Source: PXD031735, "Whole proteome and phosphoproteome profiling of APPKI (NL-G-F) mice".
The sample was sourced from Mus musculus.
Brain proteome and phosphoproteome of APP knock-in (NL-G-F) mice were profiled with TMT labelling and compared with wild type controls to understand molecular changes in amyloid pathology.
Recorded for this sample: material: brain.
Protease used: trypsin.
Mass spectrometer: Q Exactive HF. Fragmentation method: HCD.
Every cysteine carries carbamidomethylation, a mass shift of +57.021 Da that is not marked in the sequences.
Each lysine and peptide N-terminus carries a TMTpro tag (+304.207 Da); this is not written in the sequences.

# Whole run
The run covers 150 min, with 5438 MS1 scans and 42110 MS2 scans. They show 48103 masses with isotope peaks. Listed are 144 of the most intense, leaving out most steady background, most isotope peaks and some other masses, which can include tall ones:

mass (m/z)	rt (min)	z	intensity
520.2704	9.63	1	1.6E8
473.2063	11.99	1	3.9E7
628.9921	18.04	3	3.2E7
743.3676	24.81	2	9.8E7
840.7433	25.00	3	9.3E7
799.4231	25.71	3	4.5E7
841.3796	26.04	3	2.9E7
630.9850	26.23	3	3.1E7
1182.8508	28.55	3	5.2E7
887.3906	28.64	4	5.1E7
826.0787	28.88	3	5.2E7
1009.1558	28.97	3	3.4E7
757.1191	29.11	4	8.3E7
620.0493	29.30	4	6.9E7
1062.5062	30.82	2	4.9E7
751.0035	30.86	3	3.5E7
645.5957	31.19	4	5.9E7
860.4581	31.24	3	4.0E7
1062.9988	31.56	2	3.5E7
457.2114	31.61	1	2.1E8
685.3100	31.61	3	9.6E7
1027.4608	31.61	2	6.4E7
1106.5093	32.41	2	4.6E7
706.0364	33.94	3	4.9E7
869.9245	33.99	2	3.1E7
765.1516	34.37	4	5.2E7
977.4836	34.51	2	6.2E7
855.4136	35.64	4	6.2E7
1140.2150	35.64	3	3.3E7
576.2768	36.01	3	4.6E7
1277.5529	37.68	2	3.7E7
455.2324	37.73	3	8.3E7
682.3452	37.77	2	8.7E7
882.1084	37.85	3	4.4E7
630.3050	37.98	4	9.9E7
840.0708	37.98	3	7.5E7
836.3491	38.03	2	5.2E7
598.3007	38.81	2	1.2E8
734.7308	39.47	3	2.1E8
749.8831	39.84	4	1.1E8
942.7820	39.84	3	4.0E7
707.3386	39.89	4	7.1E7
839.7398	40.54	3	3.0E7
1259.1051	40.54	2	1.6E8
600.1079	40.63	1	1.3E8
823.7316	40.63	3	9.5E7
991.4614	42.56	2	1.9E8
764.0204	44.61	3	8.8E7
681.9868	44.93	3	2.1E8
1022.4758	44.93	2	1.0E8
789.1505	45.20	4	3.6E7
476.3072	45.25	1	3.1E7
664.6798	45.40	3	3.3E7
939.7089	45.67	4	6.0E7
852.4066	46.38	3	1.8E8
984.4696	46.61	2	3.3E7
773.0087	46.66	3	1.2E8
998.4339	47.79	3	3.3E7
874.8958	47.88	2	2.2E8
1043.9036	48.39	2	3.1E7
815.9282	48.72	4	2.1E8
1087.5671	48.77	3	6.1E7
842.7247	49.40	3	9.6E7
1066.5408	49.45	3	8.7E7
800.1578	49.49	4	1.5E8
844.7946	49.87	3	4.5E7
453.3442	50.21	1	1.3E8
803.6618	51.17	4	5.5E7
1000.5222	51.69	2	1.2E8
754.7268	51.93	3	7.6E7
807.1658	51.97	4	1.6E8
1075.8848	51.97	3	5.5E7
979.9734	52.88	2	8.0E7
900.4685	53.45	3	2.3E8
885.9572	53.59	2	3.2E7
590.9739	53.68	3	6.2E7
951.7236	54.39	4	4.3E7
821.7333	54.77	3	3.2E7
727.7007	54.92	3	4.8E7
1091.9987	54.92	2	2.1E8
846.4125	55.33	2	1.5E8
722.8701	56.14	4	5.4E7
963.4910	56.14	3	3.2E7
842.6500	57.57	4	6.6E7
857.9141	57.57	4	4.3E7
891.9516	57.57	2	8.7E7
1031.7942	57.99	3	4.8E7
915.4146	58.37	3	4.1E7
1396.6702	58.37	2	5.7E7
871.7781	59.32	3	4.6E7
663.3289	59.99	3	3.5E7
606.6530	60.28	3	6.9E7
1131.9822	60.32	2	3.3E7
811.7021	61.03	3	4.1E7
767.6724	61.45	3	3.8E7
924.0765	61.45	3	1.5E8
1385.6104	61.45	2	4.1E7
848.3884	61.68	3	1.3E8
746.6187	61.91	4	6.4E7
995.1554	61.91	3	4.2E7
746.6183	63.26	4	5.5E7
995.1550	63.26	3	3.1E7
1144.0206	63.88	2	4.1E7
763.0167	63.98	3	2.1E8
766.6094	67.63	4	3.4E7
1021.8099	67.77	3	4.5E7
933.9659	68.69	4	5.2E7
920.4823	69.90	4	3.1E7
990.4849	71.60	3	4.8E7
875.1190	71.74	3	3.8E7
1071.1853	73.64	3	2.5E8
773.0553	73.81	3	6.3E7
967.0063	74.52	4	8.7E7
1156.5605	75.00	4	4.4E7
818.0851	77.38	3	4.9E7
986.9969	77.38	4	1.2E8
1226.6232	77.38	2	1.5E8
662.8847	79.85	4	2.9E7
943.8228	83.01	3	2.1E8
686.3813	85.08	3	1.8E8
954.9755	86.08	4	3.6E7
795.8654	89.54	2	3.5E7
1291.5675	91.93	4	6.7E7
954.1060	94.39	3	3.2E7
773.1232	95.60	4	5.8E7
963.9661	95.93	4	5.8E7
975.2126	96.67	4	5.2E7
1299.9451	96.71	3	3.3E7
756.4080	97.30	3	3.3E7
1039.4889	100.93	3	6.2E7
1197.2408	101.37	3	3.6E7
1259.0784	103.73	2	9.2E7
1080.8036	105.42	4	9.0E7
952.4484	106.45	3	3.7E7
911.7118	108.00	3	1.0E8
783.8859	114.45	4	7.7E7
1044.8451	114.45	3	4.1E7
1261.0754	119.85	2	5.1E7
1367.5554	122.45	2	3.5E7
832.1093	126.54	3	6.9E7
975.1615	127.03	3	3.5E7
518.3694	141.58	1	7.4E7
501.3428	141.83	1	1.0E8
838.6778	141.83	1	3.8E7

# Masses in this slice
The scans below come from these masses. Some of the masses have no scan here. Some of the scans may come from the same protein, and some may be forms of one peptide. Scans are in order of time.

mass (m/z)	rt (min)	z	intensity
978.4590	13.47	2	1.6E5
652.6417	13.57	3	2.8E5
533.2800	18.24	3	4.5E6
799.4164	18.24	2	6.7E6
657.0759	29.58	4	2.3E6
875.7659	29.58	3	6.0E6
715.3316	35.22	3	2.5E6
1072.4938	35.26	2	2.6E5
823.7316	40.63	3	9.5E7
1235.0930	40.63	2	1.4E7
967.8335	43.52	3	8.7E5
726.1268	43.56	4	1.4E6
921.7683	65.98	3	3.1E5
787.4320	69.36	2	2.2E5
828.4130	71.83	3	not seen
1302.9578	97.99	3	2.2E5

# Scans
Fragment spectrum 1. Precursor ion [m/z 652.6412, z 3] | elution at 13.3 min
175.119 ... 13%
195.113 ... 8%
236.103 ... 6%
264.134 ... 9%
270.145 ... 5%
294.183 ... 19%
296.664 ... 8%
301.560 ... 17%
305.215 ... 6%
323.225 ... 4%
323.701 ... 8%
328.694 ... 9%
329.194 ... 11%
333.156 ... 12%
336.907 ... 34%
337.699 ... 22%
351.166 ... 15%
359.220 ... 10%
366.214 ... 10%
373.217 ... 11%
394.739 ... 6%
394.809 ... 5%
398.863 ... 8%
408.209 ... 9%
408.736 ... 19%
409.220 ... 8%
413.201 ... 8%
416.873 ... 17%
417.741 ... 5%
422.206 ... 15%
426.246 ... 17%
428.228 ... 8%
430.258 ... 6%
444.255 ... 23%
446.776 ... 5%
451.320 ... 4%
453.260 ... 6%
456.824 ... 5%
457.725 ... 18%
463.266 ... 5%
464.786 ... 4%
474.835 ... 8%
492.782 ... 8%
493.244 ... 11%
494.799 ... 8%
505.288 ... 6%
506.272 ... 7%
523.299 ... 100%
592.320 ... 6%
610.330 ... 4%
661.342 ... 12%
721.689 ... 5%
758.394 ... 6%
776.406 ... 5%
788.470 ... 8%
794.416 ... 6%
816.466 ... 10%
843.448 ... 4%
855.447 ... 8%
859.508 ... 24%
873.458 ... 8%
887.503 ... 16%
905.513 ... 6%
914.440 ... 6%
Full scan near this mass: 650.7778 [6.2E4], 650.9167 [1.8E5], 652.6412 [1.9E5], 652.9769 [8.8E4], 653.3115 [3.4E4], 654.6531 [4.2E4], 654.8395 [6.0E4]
Putative peptide: RGS[Phospho]SAAAPPSS[Phospho]PPPGR, 80% / RGS[Phospho]SAAAPPS[Phospho]SPPPGR, 10% / RGSS[Phospho]AAAPPSS[Phospho]PPPGR, 10%
Protein: Serine/threonine-protein kinase 32C (Stk32c, Q8QZV4)
Ion assignments (first sequence):
- 523.299: y5
- 444.255: b7-H3PO4(2+)
- 337.699: b4-H3PO4(2+)
- 294.183: b3-H3PO4(2+)
- 408.736: b6-H3PO4(2+)
- 457.725: b6(2+)
- 426.246: y4
- 887.503: b7-H3PO4
- 422.206: b5(2+)
- 175.119: y1
- 329.194: y3
- 373.217: b5-H3PO4(2+)
- 493.244: b7(2+)
- 816.466: b6-H3PO4
- 195.113: int PP
- 296.664: y6-H3PO4(2+)
- 492.782: b8-H3PO4(2+)
- 413.201: b5-H2O(2+)
- 873.458: y9-H3PO4
- 409.220: y4-NH3
- 506.272: y5-NH3
- 592.320: y6-H3PO4
- 305.215: cleaved tag
- 914.440: b6
- 776.406: y8-H3PO4

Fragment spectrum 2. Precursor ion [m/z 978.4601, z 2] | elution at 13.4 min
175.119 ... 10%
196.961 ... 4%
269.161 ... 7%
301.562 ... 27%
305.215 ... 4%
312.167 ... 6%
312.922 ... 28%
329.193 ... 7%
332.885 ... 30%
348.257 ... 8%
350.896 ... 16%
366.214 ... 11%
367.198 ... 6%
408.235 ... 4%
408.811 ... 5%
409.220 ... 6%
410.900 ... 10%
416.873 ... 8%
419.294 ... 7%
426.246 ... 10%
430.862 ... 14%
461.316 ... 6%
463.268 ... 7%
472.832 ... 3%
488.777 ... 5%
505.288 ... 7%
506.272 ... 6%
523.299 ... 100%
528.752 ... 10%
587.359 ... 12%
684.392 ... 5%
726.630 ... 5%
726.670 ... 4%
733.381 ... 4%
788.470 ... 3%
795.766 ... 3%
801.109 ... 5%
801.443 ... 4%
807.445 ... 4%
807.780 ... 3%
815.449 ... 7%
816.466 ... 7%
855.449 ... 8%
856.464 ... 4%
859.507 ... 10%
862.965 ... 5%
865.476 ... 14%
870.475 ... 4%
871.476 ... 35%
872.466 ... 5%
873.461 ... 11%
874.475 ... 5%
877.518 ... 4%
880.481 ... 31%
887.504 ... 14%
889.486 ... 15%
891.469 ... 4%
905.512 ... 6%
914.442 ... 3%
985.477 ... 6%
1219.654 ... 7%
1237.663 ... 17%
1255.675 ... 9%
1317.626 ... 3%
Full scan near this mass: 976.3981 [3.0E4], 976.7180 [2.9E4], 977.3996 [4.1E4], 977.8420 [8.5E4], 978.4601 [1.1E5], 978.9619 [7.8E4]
Putative peptide: RGS[Phospho]SAAAPPSS[Phospho]PPPGR, 75% / RGSS[Phospho]AAAPPSS[Phospho]PPPGR, 20%
Protein: Serine/threonine-protein kinase 32C (Stk32c, Q8QZV4)
Ion assignments (first sequence):
- 523.299: y5
- 887.504: b7-H3PO4
- 587.359: b3-H3PO4
- 873.461: y9-H3PO4
- 175.119: y1
- 426.246: y4
- 329.193: y3
- 816.466: b6-H3PO4
- 409.220: y4-NH3
- 461.316: b1
- 985.477: b7
- 312.167: y3-NH3
- 506.272: y5-NH3
- 305.215: cleaved tag
- 408.235: y4-H2O
- 914.442: b6

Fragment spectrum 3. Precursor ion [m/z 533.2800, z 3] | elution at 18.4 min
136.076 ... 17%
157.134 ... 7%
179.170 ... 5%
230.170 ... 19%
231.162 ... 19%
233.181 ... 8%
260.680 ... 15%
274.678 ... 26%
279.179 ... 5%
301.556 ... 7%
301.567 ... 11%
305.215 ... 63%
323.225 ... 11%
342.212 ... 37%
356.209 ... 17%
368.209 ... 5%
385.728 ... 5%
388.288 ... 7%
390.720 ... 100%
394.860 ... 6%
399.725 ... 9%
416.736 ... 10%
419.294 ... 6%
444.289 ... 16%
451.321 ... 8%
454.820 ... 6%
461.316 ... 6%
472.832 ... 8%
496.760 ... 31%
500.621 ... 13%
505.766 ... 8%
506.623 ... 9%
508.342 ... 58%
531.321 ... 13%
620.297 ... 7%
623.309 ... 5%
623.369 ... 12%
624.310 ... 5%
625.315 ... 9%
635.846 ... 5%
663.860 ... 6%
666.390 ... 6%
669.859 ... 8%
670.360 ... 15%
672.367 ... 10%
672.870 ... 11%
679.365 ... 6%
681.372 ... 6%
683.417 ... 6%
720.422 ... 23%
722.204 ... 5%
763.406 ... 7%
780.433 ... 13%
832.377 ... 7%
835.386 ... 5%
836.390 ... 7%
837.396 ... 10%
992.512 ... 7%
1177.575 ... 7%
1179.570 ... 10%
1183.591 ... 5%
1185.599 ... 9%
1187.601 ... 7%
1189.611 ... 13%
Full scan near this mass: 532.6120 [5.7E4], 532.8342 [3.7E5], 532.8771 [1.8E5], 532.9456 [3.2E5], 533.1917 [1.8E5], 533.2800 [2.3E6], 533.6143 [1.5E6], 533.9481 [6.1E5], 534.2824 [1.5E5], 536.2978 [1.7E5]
Putative peptide: RSYS[Phospho]PDGK, 99%
Protein: Matrin-3 (Matr3, Q8K310)
Ion assignments:
- 390.720: b4-H3PO4(2+)
- 305.215: cleaved tag
- 508.342: y2
- 496.760: b6-H3PO4(2+)
- 274.678: b2(2+)
- 720.422: y4
- 231.162: b1(2+)
- 356.209: b3(2+)
- 136.076: imm Y
- 780.433: b4-H3PO4
- 500.621: parent-H3PO4(3+)
- 531.321: b2-NH3
- 623.369: y3
- 451.321: y1
- 992.512: b6-H3PO4
- 461.316: b1
- 683.417: a3

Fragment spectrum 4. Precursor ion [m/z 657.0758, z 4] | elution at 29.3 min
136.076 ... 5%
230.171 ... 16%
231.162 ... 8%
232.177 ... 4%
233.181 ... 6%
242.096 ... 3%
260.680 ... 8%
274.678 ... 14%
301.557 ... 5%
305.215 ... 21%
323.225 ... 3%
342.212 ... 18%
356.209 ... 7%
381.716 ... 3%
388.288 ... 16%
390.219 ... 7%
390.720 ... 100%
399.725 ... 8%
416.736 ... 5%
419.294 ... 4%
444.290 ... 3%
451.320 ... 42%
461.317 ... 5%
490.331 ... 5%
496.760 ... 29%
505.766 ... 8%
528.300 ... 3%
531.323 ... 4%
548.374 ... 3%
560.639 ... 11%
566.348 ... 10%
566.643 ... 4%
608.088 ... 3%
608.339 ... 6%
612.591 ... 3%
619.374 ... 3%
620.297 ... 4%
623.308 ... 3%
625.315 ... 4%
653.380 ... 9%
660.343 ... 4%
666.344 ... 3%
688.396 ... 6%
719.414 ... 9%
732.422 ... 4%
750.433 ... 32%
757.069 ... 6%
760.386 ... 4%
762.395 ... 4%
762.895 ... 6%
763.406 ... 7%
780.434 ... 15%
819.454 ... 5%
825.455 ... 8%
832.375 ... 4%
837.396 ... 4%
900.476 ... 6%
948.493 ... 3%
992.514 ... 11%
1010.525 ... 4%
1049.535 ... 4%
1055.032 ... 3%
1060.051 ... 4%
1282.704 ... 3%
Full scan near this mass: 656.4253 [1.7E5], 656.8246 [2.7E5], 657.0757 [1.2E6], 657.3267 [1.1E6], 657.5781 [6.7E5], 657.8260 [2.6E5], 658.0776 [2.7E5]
Relative to scan 3, this peptide measures about 1027.46 Da heavier. Recurring here: that scan's b1, b1(2+), b2(2+), b3(2+) and y1.
Putative peptide: RSYS[Phospho]PDGKES[Phospho]PSDK, 99%
Protein: Matrin-3 (Matr3, Q8K310)
Ion assignments:
- 390.720: b4-H3PO4(2+)
- 451.320: y1
- 750.433: y4
- 496.760: b6-H3PO4(2+)
- 305.215: cleaved tag
- 780.434: b4-H3PO4
- 274.678: b2(2+)
- 992.514: b6-H3PO4
- 566.348: y2
- 653.380: y3
- 719.414: y8-H3PO4(2+)
- 231.162: b1(2+)
- 825.455: y10-H3PO4(2+)
- 356.209: b3(2+)
- 490.331: int GK
- 461.317: b1
- 136.076: imm Y
- 819.454: y5-H3PO4
- 531.323: b2-NH3
- 1049.535: b7-H3PO4
- 732.422: y4-H2O
- 948.493: y6-H3PO4
- 619.374: int GKE

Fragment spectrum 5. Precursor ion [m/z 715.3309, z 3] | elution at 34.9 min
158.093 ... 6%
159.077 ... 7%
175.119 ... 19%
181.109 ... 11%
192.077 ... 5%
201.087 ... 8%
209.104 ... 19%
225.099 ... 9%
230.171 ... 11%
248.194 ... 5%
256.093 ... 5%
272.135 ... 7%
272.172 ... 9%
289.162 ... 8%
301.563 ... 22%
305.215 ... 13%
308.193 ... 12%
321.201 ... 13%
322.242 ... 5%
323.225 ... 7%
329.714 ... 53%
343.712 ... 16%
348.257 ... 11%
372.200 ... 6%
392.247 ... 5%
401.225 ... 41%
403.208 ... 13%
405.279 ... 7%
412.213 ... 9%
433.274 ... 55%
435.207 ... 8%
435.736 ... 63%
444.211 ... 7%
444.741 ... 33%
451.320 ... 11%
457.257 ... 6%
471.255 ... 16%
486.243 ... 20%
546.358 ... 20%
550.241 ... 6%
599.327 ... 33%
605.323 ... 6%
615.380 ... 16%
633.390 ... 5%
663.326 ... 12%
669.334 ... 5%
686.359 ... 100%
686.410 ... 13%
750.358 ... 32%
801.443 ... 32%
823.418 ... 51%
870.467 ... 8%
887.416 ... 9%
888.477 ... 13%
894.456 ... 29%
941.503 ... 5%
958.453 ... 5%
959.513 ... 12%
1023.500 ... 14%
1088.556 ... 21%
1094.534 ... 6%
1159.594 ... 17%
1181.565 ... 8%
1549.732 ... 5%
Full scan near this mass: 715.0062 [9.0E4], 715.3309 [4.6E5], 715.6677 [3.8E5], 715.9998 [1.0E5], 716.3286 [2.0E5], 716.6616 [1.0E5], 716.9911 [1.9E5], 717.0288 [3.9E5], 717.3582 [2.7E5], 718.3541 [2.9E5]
Putative peptide: QLS[Phospho]ADSAEAHSLNM[Oxidation]NR, 98%
Protein: Serine/threonine-protein kinase SIK3 (Sik3, Q6P4S6)
Ion assignments:
- 686.359: y6-CH4SO
- 433.274: b1
- 823.418: y7-CH4SO
- 599.327: y5-CH4SO
- 750.358: y6
- 801.443: b5-H3PO4
- 894.456: y8-CH4SO
- 1088.556: b8-H3PO4
- 486.243: y4-CH4SO
- 546.358: b2
- 175.119: y1
- 1159.594: b9-H3PO4
- 615.380: b3-H3PO4
- 1023.500: y9-CH4SO
- 305.215: cleaved tag
- 888.477: b6-H3PO4
- 686.410: b4-H3PO4
- 959.513: b7-H3PO4
- 663.326: y5
- 887.416: y7
- 412.213: y7-CH4SO(2+)
- 289.162: y2
- 1181.565: y11-CH4SO
- 435.207: y7-H2O(2+)
- 272.135: y2-NH3
- 444.211: y7(2+)
- 405.279: a1
- 158.093: y1-NH3
- 1094.534: y10-CH4SO
- 550.241: y4
- 372.200: y3-CH4SO
- 958.453: y8

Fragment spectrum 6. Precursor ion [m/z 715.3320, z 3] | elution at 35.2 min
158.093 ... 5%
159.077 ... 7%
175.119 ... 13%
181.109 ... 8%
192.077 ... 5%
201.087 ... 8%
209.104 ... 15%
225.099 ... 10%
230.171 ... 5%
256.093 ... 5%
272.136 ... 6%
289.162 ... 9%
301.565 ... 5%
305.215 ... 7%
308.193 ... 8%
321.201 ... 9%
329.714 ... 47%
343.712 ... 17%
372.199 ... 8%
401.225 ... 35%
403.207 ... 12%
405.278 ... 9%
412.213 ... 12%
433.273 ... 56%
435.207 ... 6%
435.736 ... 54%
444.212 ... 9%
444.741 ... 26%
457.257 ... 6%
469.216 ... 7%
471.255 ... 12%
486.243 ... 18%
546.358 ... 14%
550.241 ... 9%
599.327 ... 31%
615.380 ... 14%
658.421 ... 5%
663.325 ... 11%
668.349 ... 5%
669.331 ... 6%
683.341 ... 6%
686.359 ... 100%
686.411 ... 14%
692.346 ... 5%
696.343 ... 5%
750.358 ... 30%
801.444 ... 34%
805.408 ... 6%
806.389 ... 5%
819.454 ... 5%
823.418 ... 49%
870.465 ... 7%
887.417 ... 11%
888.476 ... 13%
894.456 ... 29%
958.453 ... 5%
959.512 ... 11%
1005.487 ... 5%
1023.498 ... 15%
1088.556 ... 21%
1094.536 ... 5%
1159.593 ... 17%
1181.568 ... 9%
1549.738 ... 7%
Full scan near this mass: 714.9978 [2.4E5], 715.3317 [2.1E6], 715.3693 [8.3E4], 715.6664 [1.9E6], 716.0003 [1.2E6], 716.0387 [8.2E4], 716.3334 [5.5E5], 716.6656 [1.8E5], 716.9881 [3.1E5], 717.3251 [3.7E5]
Same precursor as scan 5 and at about the same time. The peaks in common include that scan's y1, y2, y4, y5, y6, y7, y7(2+) and y8.
Putative peptide: QLS[Phospho]ADSAEAHSLNM[Oxidation]NR, 98%
Protein: Serine/threonine-protein kinase SIK3 (Sik3, Q6P4S6)
Ion assignments:
- 686.359: y6-CH4SO
- 433.273: b1
- 823.418: y7-CH4SO
- 801.444: b5-H3PO4
- 599.327: y5-CH4SO
- 750.358: y6
- 894.456: y8-CH4SO
- 1088.556: b8-H3PO4
- 486.243: y4-CH4SO
- 1159.593: b9-H3PO4
- 1023.498: y9-CH4SO
- 615.380: b3-H3PO4
- 686.411: b4-H3PO4
- 546.358: b2
- 175.119: y1
- 888.476: b6-H3PO4
- 412.213: y7-CH4SO(2+)
- 887.417: y7
- 959.512: b7-H3PO4
- 663.325: y5
- 1181.568: y11-CH4SO
- 444.212: y7(2+)
- 289.162: y2
- 405.278: a1
- 550.241: y4
- 372.199: y3-CH4SO
- 305.215: cleaved tag
- 435.207: y7-H2O(2+)
- 272.136: y2-NH3
- 1094.536: y10-CH4SO
- 958.453: y8
- 692.346: b11-H3PO4(2+)
- 158.093: y1-NH3

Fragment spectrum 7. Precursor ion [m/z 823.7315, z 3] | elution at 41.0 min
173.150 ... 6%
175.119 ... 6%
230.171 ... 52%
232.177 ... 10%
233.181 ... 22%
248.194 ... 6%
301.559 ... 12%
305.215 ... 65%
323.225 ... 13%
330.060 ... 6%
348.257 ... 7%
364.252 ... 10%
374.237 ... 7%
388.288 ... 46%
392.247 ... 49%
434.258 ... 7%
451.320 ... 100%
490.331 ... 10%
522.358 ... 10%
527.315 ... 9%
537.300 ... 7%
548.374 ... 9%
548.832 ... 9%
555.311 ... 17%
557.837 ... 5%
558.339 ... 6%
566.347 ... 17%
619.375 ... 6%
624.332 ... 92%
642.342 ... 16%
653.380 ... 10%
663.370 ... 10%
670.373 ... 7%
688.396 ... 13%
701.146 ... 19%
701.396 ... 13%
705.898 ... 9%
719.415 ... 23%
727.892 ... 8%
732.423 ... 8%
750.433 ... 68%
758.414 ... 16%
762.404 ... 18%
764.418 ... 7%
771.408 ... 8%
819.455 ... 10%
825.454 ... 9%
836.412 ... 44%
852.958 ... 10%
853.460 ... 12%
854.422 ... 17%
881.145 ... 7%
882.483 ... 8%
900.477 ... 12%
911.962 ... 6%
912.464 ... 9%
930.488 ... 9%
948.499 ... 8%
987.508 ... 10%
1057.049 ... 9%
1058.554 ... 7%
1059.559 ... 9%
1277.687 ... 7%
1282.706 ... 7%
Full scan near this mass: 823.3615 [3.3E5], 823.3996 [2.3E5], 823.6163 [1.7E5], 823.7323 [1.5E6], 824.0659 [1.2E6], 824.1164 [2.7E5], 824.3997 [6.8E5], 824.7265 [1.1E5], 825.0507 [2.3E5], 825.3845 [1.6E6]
Against scan 4, the neutral mass is about 156.10 Da lighter. The peaks in common include scan 4's y1, y2, y3 and y4.
Putative peptide: SYS[Phospho]PDGKES[Phospho]PSDK, 99%
Protein: Matrin-3 (Matr3, Q8K310)
Ion assignments:
- 451.320: y1
- 624.332: b3-H3PO4
- 750.433: y4
- 305.215: cleaved tag
- 392.247: b1
- 836.412: b5-H3PO4
- 719.415: y8-H3PO4(2+)
- 555.311: b2
- 566.347: y2
- 653.380: y3
- 364.252: a1
- 663.370: b7-H3PO4(2+)
- 490.331: int GK
- 819.455: y5-H3PO4
- 527.315: a2
- 825.454: y10-H3PO4(2+)
- 727.892: b8-H3PO4(2+)
- 948.499: y6-H3PO4
- 732.423: y4-H2O
- 537.300: b2-H2O
- 619.375: int GKE

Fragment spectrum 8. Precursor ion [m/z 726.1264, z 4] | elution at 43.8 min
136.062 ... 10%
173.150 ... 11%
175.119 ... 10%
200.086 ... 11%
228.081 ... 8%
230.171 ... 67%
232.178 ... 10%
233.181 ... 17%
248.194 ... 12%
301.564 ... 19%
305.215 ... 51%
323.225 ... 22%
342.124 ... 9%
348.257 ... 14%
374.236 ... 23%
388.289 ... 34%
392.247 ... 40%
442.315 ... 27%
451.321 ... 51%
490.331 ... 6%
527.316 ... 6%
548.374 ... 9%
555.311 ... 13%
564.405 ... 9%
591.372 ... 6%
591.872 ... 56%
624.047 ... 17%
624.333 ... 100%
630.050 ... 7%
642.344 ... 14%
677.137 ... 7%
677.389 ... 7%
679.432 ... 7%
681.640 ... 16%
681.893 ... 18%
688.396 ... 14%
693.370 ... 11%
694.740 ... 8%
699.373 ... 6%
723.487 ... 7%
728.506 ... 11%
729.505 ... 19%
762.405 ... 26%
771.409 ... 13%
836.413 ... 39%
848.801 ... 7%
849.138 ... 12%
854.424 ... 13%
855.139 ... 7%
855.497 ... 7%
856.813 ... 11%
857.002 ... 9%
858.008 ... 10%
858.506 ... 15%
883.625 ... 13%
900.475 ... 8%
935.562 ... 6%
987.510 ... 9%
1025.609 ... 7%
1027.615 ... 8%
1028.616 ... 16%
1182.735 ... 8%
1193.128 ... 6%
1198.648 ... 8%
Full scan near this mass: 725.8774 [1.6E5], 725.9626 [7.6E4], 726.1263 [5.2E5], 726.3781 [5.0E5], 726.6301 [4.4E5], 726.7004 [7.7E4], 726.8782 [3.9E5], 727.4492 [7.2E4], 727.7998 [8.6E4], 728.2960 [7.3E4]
Relative to scan 7, the neutral mass is about 432.30 Da heavier. Recurring here: that scan's b1, b2 and y1. Shifted by that mass: scan 7's y4 to 1182.735 (y5 here).
Putative peptide: SYS[Phospho]PDGKES[Phospho]PSDKK, 98%
Protein: Matrin-3 (Matr3, Q8K310)
Ion assignments:
- 624.333: b3-H3PO4
- 591.872: y5(2+)
- 451.321: y1
- 305.215: cleaved tag
- 392.247: b1
- 836.413: b5-H3PO4
- 442.315: y2(2+)
- 555.311: b2
- 883.625: y2
- 1182.735: y5
- 527.316: a2
- 935.562: y9-H3PO4(2+)

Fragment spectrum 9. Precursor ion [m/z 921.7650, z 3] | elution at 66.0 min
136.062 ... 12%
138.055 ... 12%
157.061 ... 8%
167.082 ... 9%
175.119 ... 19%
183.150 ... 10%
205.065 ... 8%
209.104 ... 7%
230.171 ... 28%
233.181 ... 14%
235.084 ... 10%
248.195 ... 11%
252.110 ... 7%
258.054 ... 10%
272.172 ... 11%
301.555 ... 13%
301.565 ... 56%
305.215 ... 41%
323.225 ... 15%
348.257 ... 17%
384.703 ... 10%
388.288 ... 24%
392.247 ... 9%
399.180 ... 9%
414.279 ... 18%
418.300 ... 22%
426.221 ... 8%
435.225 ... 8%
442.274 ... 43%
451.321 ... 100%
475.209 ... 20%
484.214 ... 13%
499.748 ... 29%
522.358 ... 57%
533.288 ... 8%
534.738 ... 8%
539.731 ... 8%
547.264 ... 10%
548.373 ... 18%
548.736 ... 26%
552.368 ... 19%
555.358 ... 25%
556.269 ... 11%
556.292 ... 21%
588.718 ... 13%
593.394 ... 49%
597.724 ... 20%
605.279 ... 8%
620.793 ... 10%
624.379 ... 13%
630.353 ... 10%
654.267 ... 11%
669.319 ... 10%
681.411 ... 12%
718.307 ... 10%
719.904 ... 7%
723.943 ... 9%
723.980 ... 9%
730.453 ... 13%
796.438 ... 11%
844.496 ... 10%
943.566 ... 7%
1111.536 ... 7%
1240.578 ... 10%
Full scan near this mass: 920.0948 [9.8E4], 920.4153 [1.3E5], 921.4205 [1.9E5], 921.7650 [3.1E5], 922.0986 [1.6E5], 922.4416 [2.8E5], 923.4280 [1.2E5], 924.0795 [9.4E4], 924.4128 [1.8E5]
Putative peptide: HLS[Phospho]STS[Phospho]DDEPLSSVNHAAK, 20% / HLS[Phospho]S[Phospho]TSDDEPLSSVNHAAK, 15% / HLSS[Phospho]TS[Phospho]DDEPLSSVNHAAK, 10% / HLS[Phospho]ST[Phospho]SDDEPLSSVNHAAK, 10%
Protein: Cap-specific mRNA (nucleoside-2'-O-)-methyltransferase 1 (Cmtr1, Q9DBC3), if the peptide is right
Ion assignments (first sequence):
- 451.321: y1
- 522.358: y2
- 593.394: y3
- 442.274: b1
- 305.215: cleaved tag
- 555.358: b2
- 414.279: a1
- 624.379: b3-H3PO4
- 730.453: y4
- 718.307: b10-H3PO4(2+)
- 844.496: y5
- 943.566: y6
- 719.904: y11-H2O(2+)

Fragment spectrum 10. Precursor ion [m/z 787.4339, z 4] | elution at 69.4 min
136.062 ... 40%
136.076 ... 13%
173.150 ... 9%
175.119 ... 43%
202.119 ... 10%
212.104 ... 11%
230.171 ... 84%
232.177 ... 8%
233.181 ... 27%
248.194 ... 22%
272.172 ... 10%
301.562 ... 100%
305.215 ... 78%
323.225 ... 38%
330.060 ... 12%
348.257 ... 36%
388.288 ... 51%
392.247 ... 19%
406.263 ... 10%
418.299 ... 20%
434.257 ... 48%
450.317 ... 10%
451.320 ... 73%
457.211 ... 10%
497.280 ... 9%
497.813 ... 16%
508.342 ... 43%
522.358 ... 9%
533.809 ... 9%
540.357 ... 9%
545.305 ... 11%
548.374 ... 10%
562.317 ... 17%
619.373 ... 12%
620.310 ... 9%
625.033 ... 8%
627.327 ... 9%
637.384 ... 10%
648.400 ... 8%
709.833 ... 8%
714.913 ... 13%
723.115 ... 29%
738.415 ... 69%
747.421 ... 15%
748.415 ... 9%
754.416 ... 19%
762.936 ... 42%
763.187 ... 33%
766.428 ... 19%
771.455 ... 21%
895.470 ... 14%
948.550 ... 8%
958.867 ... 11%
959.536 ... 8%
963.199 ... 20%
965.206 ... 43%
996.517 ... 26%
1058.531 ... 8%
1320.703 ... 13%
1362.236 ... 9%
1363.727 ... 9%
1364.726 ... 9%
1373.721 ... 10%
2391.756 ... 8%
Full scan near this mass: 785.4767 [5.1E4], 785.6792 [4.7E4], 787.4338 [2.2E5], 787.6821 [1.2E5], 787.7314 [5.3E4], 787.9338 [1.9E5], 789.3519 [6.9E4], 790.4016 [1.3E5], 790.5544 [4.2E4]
Putative peptide: EQKLS[Phospho]TDDLKTEEEGK, 65% / EQKLST[Phospho]DDLKTEEEGK, 35%
Protein: Sodium channel regulatory subunit beta-2 (Scn2b, Q56A07)
Ion assignments (first sequence):
- 305.215: cleaved tag
- 451.320: y1
- 434.257: b1
- 508.342: y2
- 762.936: parent-H3PO4(4+)
- 763.187: parent-H3PO4(4+) M+1
- 996.517: y6
- 771.455: y8(2+)
- 754.416: b8-H3PO4(2+)
- 766.428: y4
- 562.317: b2
- 497.813: b3(2+)
- 895.470: y5
- 714.913: y7(2+)
- 619.373: y3-H2O
- 406.263: a1
- 637.384: y3
- 748.415: y4-H2O

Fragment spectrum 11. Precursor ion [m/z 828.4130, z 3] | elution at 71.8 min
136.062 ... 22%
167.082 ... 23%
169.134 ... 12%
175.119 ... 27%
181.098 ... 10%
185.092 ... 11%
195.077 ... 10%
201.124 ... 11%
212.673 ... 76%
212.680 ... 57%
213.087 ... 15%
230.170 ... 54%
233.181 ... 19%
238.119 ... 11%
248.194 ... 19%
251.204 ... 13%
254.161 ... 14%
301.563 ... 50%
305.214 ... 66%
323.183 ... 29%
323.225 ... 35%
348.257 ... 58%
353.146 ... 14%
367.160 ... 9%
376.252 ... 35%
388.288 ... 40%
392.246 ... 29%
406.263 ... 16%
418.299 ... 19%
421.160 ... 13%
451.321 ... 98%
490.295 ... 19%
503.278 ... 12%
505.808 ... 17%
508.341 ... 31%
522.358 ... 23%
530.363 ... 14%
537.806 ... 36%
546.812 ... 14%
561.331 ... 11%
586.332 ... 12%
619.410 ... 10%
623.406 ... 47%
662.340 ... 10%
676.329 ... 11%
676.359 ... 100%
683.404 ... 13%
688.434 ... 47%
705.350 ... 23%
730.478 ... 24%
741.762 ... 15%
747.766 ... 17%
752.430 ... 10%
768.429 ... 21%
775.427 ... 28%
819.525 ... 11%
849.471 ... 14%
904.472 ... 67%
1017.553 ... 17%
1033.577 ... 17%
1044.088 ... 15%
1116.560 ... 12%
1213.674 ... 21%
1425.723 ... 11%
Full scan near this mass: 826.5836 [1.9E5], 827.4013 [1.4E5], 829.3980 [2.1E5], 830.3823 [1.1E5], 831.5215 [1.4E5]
Putative peptide: ANADVEIIT[Phospho]PRS[Phospho]PM[Oxidation]GK, 99%
Protein: Phospholipid phosphatase-related protein type 4 (Plppr4, Q7TME0)
Ion assignments:
- 676.359: b4
- 451.321: y1
- 904.472: b6
- 305.214: cleaved tag
- 348.257: a1
- 688.434: y4-CH4SO
- 537.806: y7-H3PO4(2+)
- 376.252: b1
- 508.341: y2
- 775.427: b5
- 1213.674: b9-H3PO4
- 490.295: b2
- 1017.553: b7
- 421.160: int PRS[Phospho]
- 561.331: b3
- 752.430: y4

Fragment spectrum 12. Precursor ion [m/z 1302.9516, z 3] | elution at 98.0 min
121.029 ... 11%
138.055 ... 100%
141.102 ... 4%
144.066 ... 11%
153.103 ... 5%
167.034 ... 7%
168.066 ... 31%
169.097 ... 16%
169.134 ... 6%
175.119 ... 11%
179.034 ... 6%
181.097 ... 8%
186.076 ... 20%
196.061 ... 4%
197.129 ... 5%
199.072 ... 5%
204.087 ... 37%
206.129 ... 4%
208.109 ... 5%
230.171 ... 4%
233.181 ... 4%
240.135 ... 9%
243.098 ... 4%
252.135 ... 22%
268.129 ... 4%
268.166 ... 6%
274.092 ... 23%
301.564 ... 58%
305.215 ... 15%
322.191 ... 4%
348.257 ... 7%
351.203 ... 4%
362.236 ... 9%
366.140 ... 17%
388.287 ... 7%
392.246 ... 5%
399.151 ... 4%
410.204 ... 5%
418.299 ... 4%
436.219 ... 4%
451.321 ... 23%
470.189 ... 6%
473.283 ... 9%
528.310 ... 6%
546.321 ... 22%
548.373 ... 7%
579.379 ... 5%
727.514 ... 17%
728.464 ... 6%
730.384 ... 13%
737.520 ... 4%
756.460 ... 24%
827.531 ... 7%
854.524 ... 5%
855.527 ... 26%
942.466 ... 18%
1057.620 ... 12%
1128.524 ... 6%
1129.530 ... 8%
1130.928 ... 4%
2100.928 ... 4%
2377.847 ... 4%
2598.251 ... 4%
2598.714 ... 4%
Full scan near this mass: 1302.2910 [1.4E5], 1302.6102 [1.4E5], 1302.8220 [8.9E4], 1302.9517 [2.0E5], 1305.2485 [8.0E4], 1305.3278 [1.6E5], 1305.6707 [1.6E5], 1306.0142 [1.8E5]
Putative peptide: GPSPLVTM[Oxidation]T[Phospho]PAVPAVTPVDEESSDGEPDQEAVQR via the M+1 peak, 35% / GPSPLVTM[Oxidation]TPAVPAVT[Phospho]PVDEESSDGEPDQEAVQR via the M+1 peak, 20% / GPSPLVTM[Oxidation]TPAVPAVTPVDEESS[Phospho]DGEPDQEAVQR via the M+1 peak, 15% / GPSPLVTM[Oxidation]TPAVPAVTPVDEES[Phospho]SDGEPDQEAVQR via the M+1 peak, 10%
Protein: Serine/threonine-protein kinase SIK3 (Sik3, Q6P4S6), if the peptide is right
Ion assignments (first sequence):
- 855.527: b6
- 756.460: b5
- 546.321: b3
- 942.466: y8
- 305.215: cleaved tag
- 730.384: y6
- 175.119: y1
- 362.236: b1
- 473.283: y4
- 1129.530: y10 M+1
- 827.531: a6
- 1128.524: y10
- 728.464: a5
- 528.310: b3-H2O

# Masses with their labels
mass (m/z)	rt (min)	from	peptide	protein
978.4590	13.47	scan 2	RGS[Phospho]SAAAPPSS[Phospho]PPPGR (site uncertain)	Stk32c
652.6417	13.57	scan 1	RGS[Phospho]SAAAPPSS[Phospho]PPPGR (site uncertain)	Stk32c
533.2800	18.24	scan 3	RSYS[Phospho]PDGK	Matr3
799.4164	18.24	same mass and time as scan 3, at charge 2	RSYS[Phospho]PDGK	Matr3
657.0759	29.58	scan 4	RSYS[Phospho]PDGKES[Phospho]PSDK	Matr3
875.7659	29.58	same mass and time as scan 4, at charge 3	RSYS[Phospho]PDGKES[Phospho]PSDK	Matr3
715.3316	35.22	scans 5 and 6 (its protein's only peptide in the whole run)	QLS[Phospho]ADSAEAHSLNM[Oxidation]NR	Sik3 (rests on one peptide)
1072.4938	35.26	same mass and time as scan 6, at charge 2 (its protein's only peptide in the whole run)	QLS[Phospho]ADSAEAHSLNM[Oxidation]NR	Sik3 (rests on one peptide)
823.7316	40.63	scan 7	SYS[Phospho]PDGKES[Phospho]PSDK	Matr3
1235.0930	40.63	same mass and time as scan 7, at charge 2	SYS[Phospho]PDGKES[Phospho]PSDK	Matr3
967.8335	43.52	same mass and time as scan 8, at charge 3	SYS[Phospho]PDGKES[Phospho]PSDKK	Matr3
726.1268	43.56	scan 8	SYS[Phospho]PDGKES[Phospho]PSDKK	Matr3
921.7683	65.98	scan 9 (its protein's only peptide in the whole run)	HLS[Phospho]STS[Phospho]DDEPLSSVNHAAK (only a guess)	Cmtr1, if the peptide is right (rests on one peptide)
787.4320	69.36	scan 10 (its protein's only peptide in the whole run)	EQKLS[Phospho]TDDLKTEEEGK (site uncertain)	Scn2b (rests on one peptide)
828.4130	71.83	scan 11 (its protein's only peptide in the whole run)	ANADVEIIT[Phospho]PRS[Phospho]PM[Oxidation]GK	Plppr4 (rests on one peptide)
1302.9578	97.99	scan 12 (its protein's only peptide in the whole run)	GPSPLVTM[Oxidation]T[Phospho]PAVPAVTPVDEESSDGEPDQEAVQR via the M+1 peak (only a guess)	Sik3, if the peptide is right (rests on one peptide)

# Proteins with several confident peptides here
- Scans 3, 4, 7 and 8: 4 peptides of Matrin-3 (Matr3, Q8K310). These scans cover residues 595-609 of its 846 residues.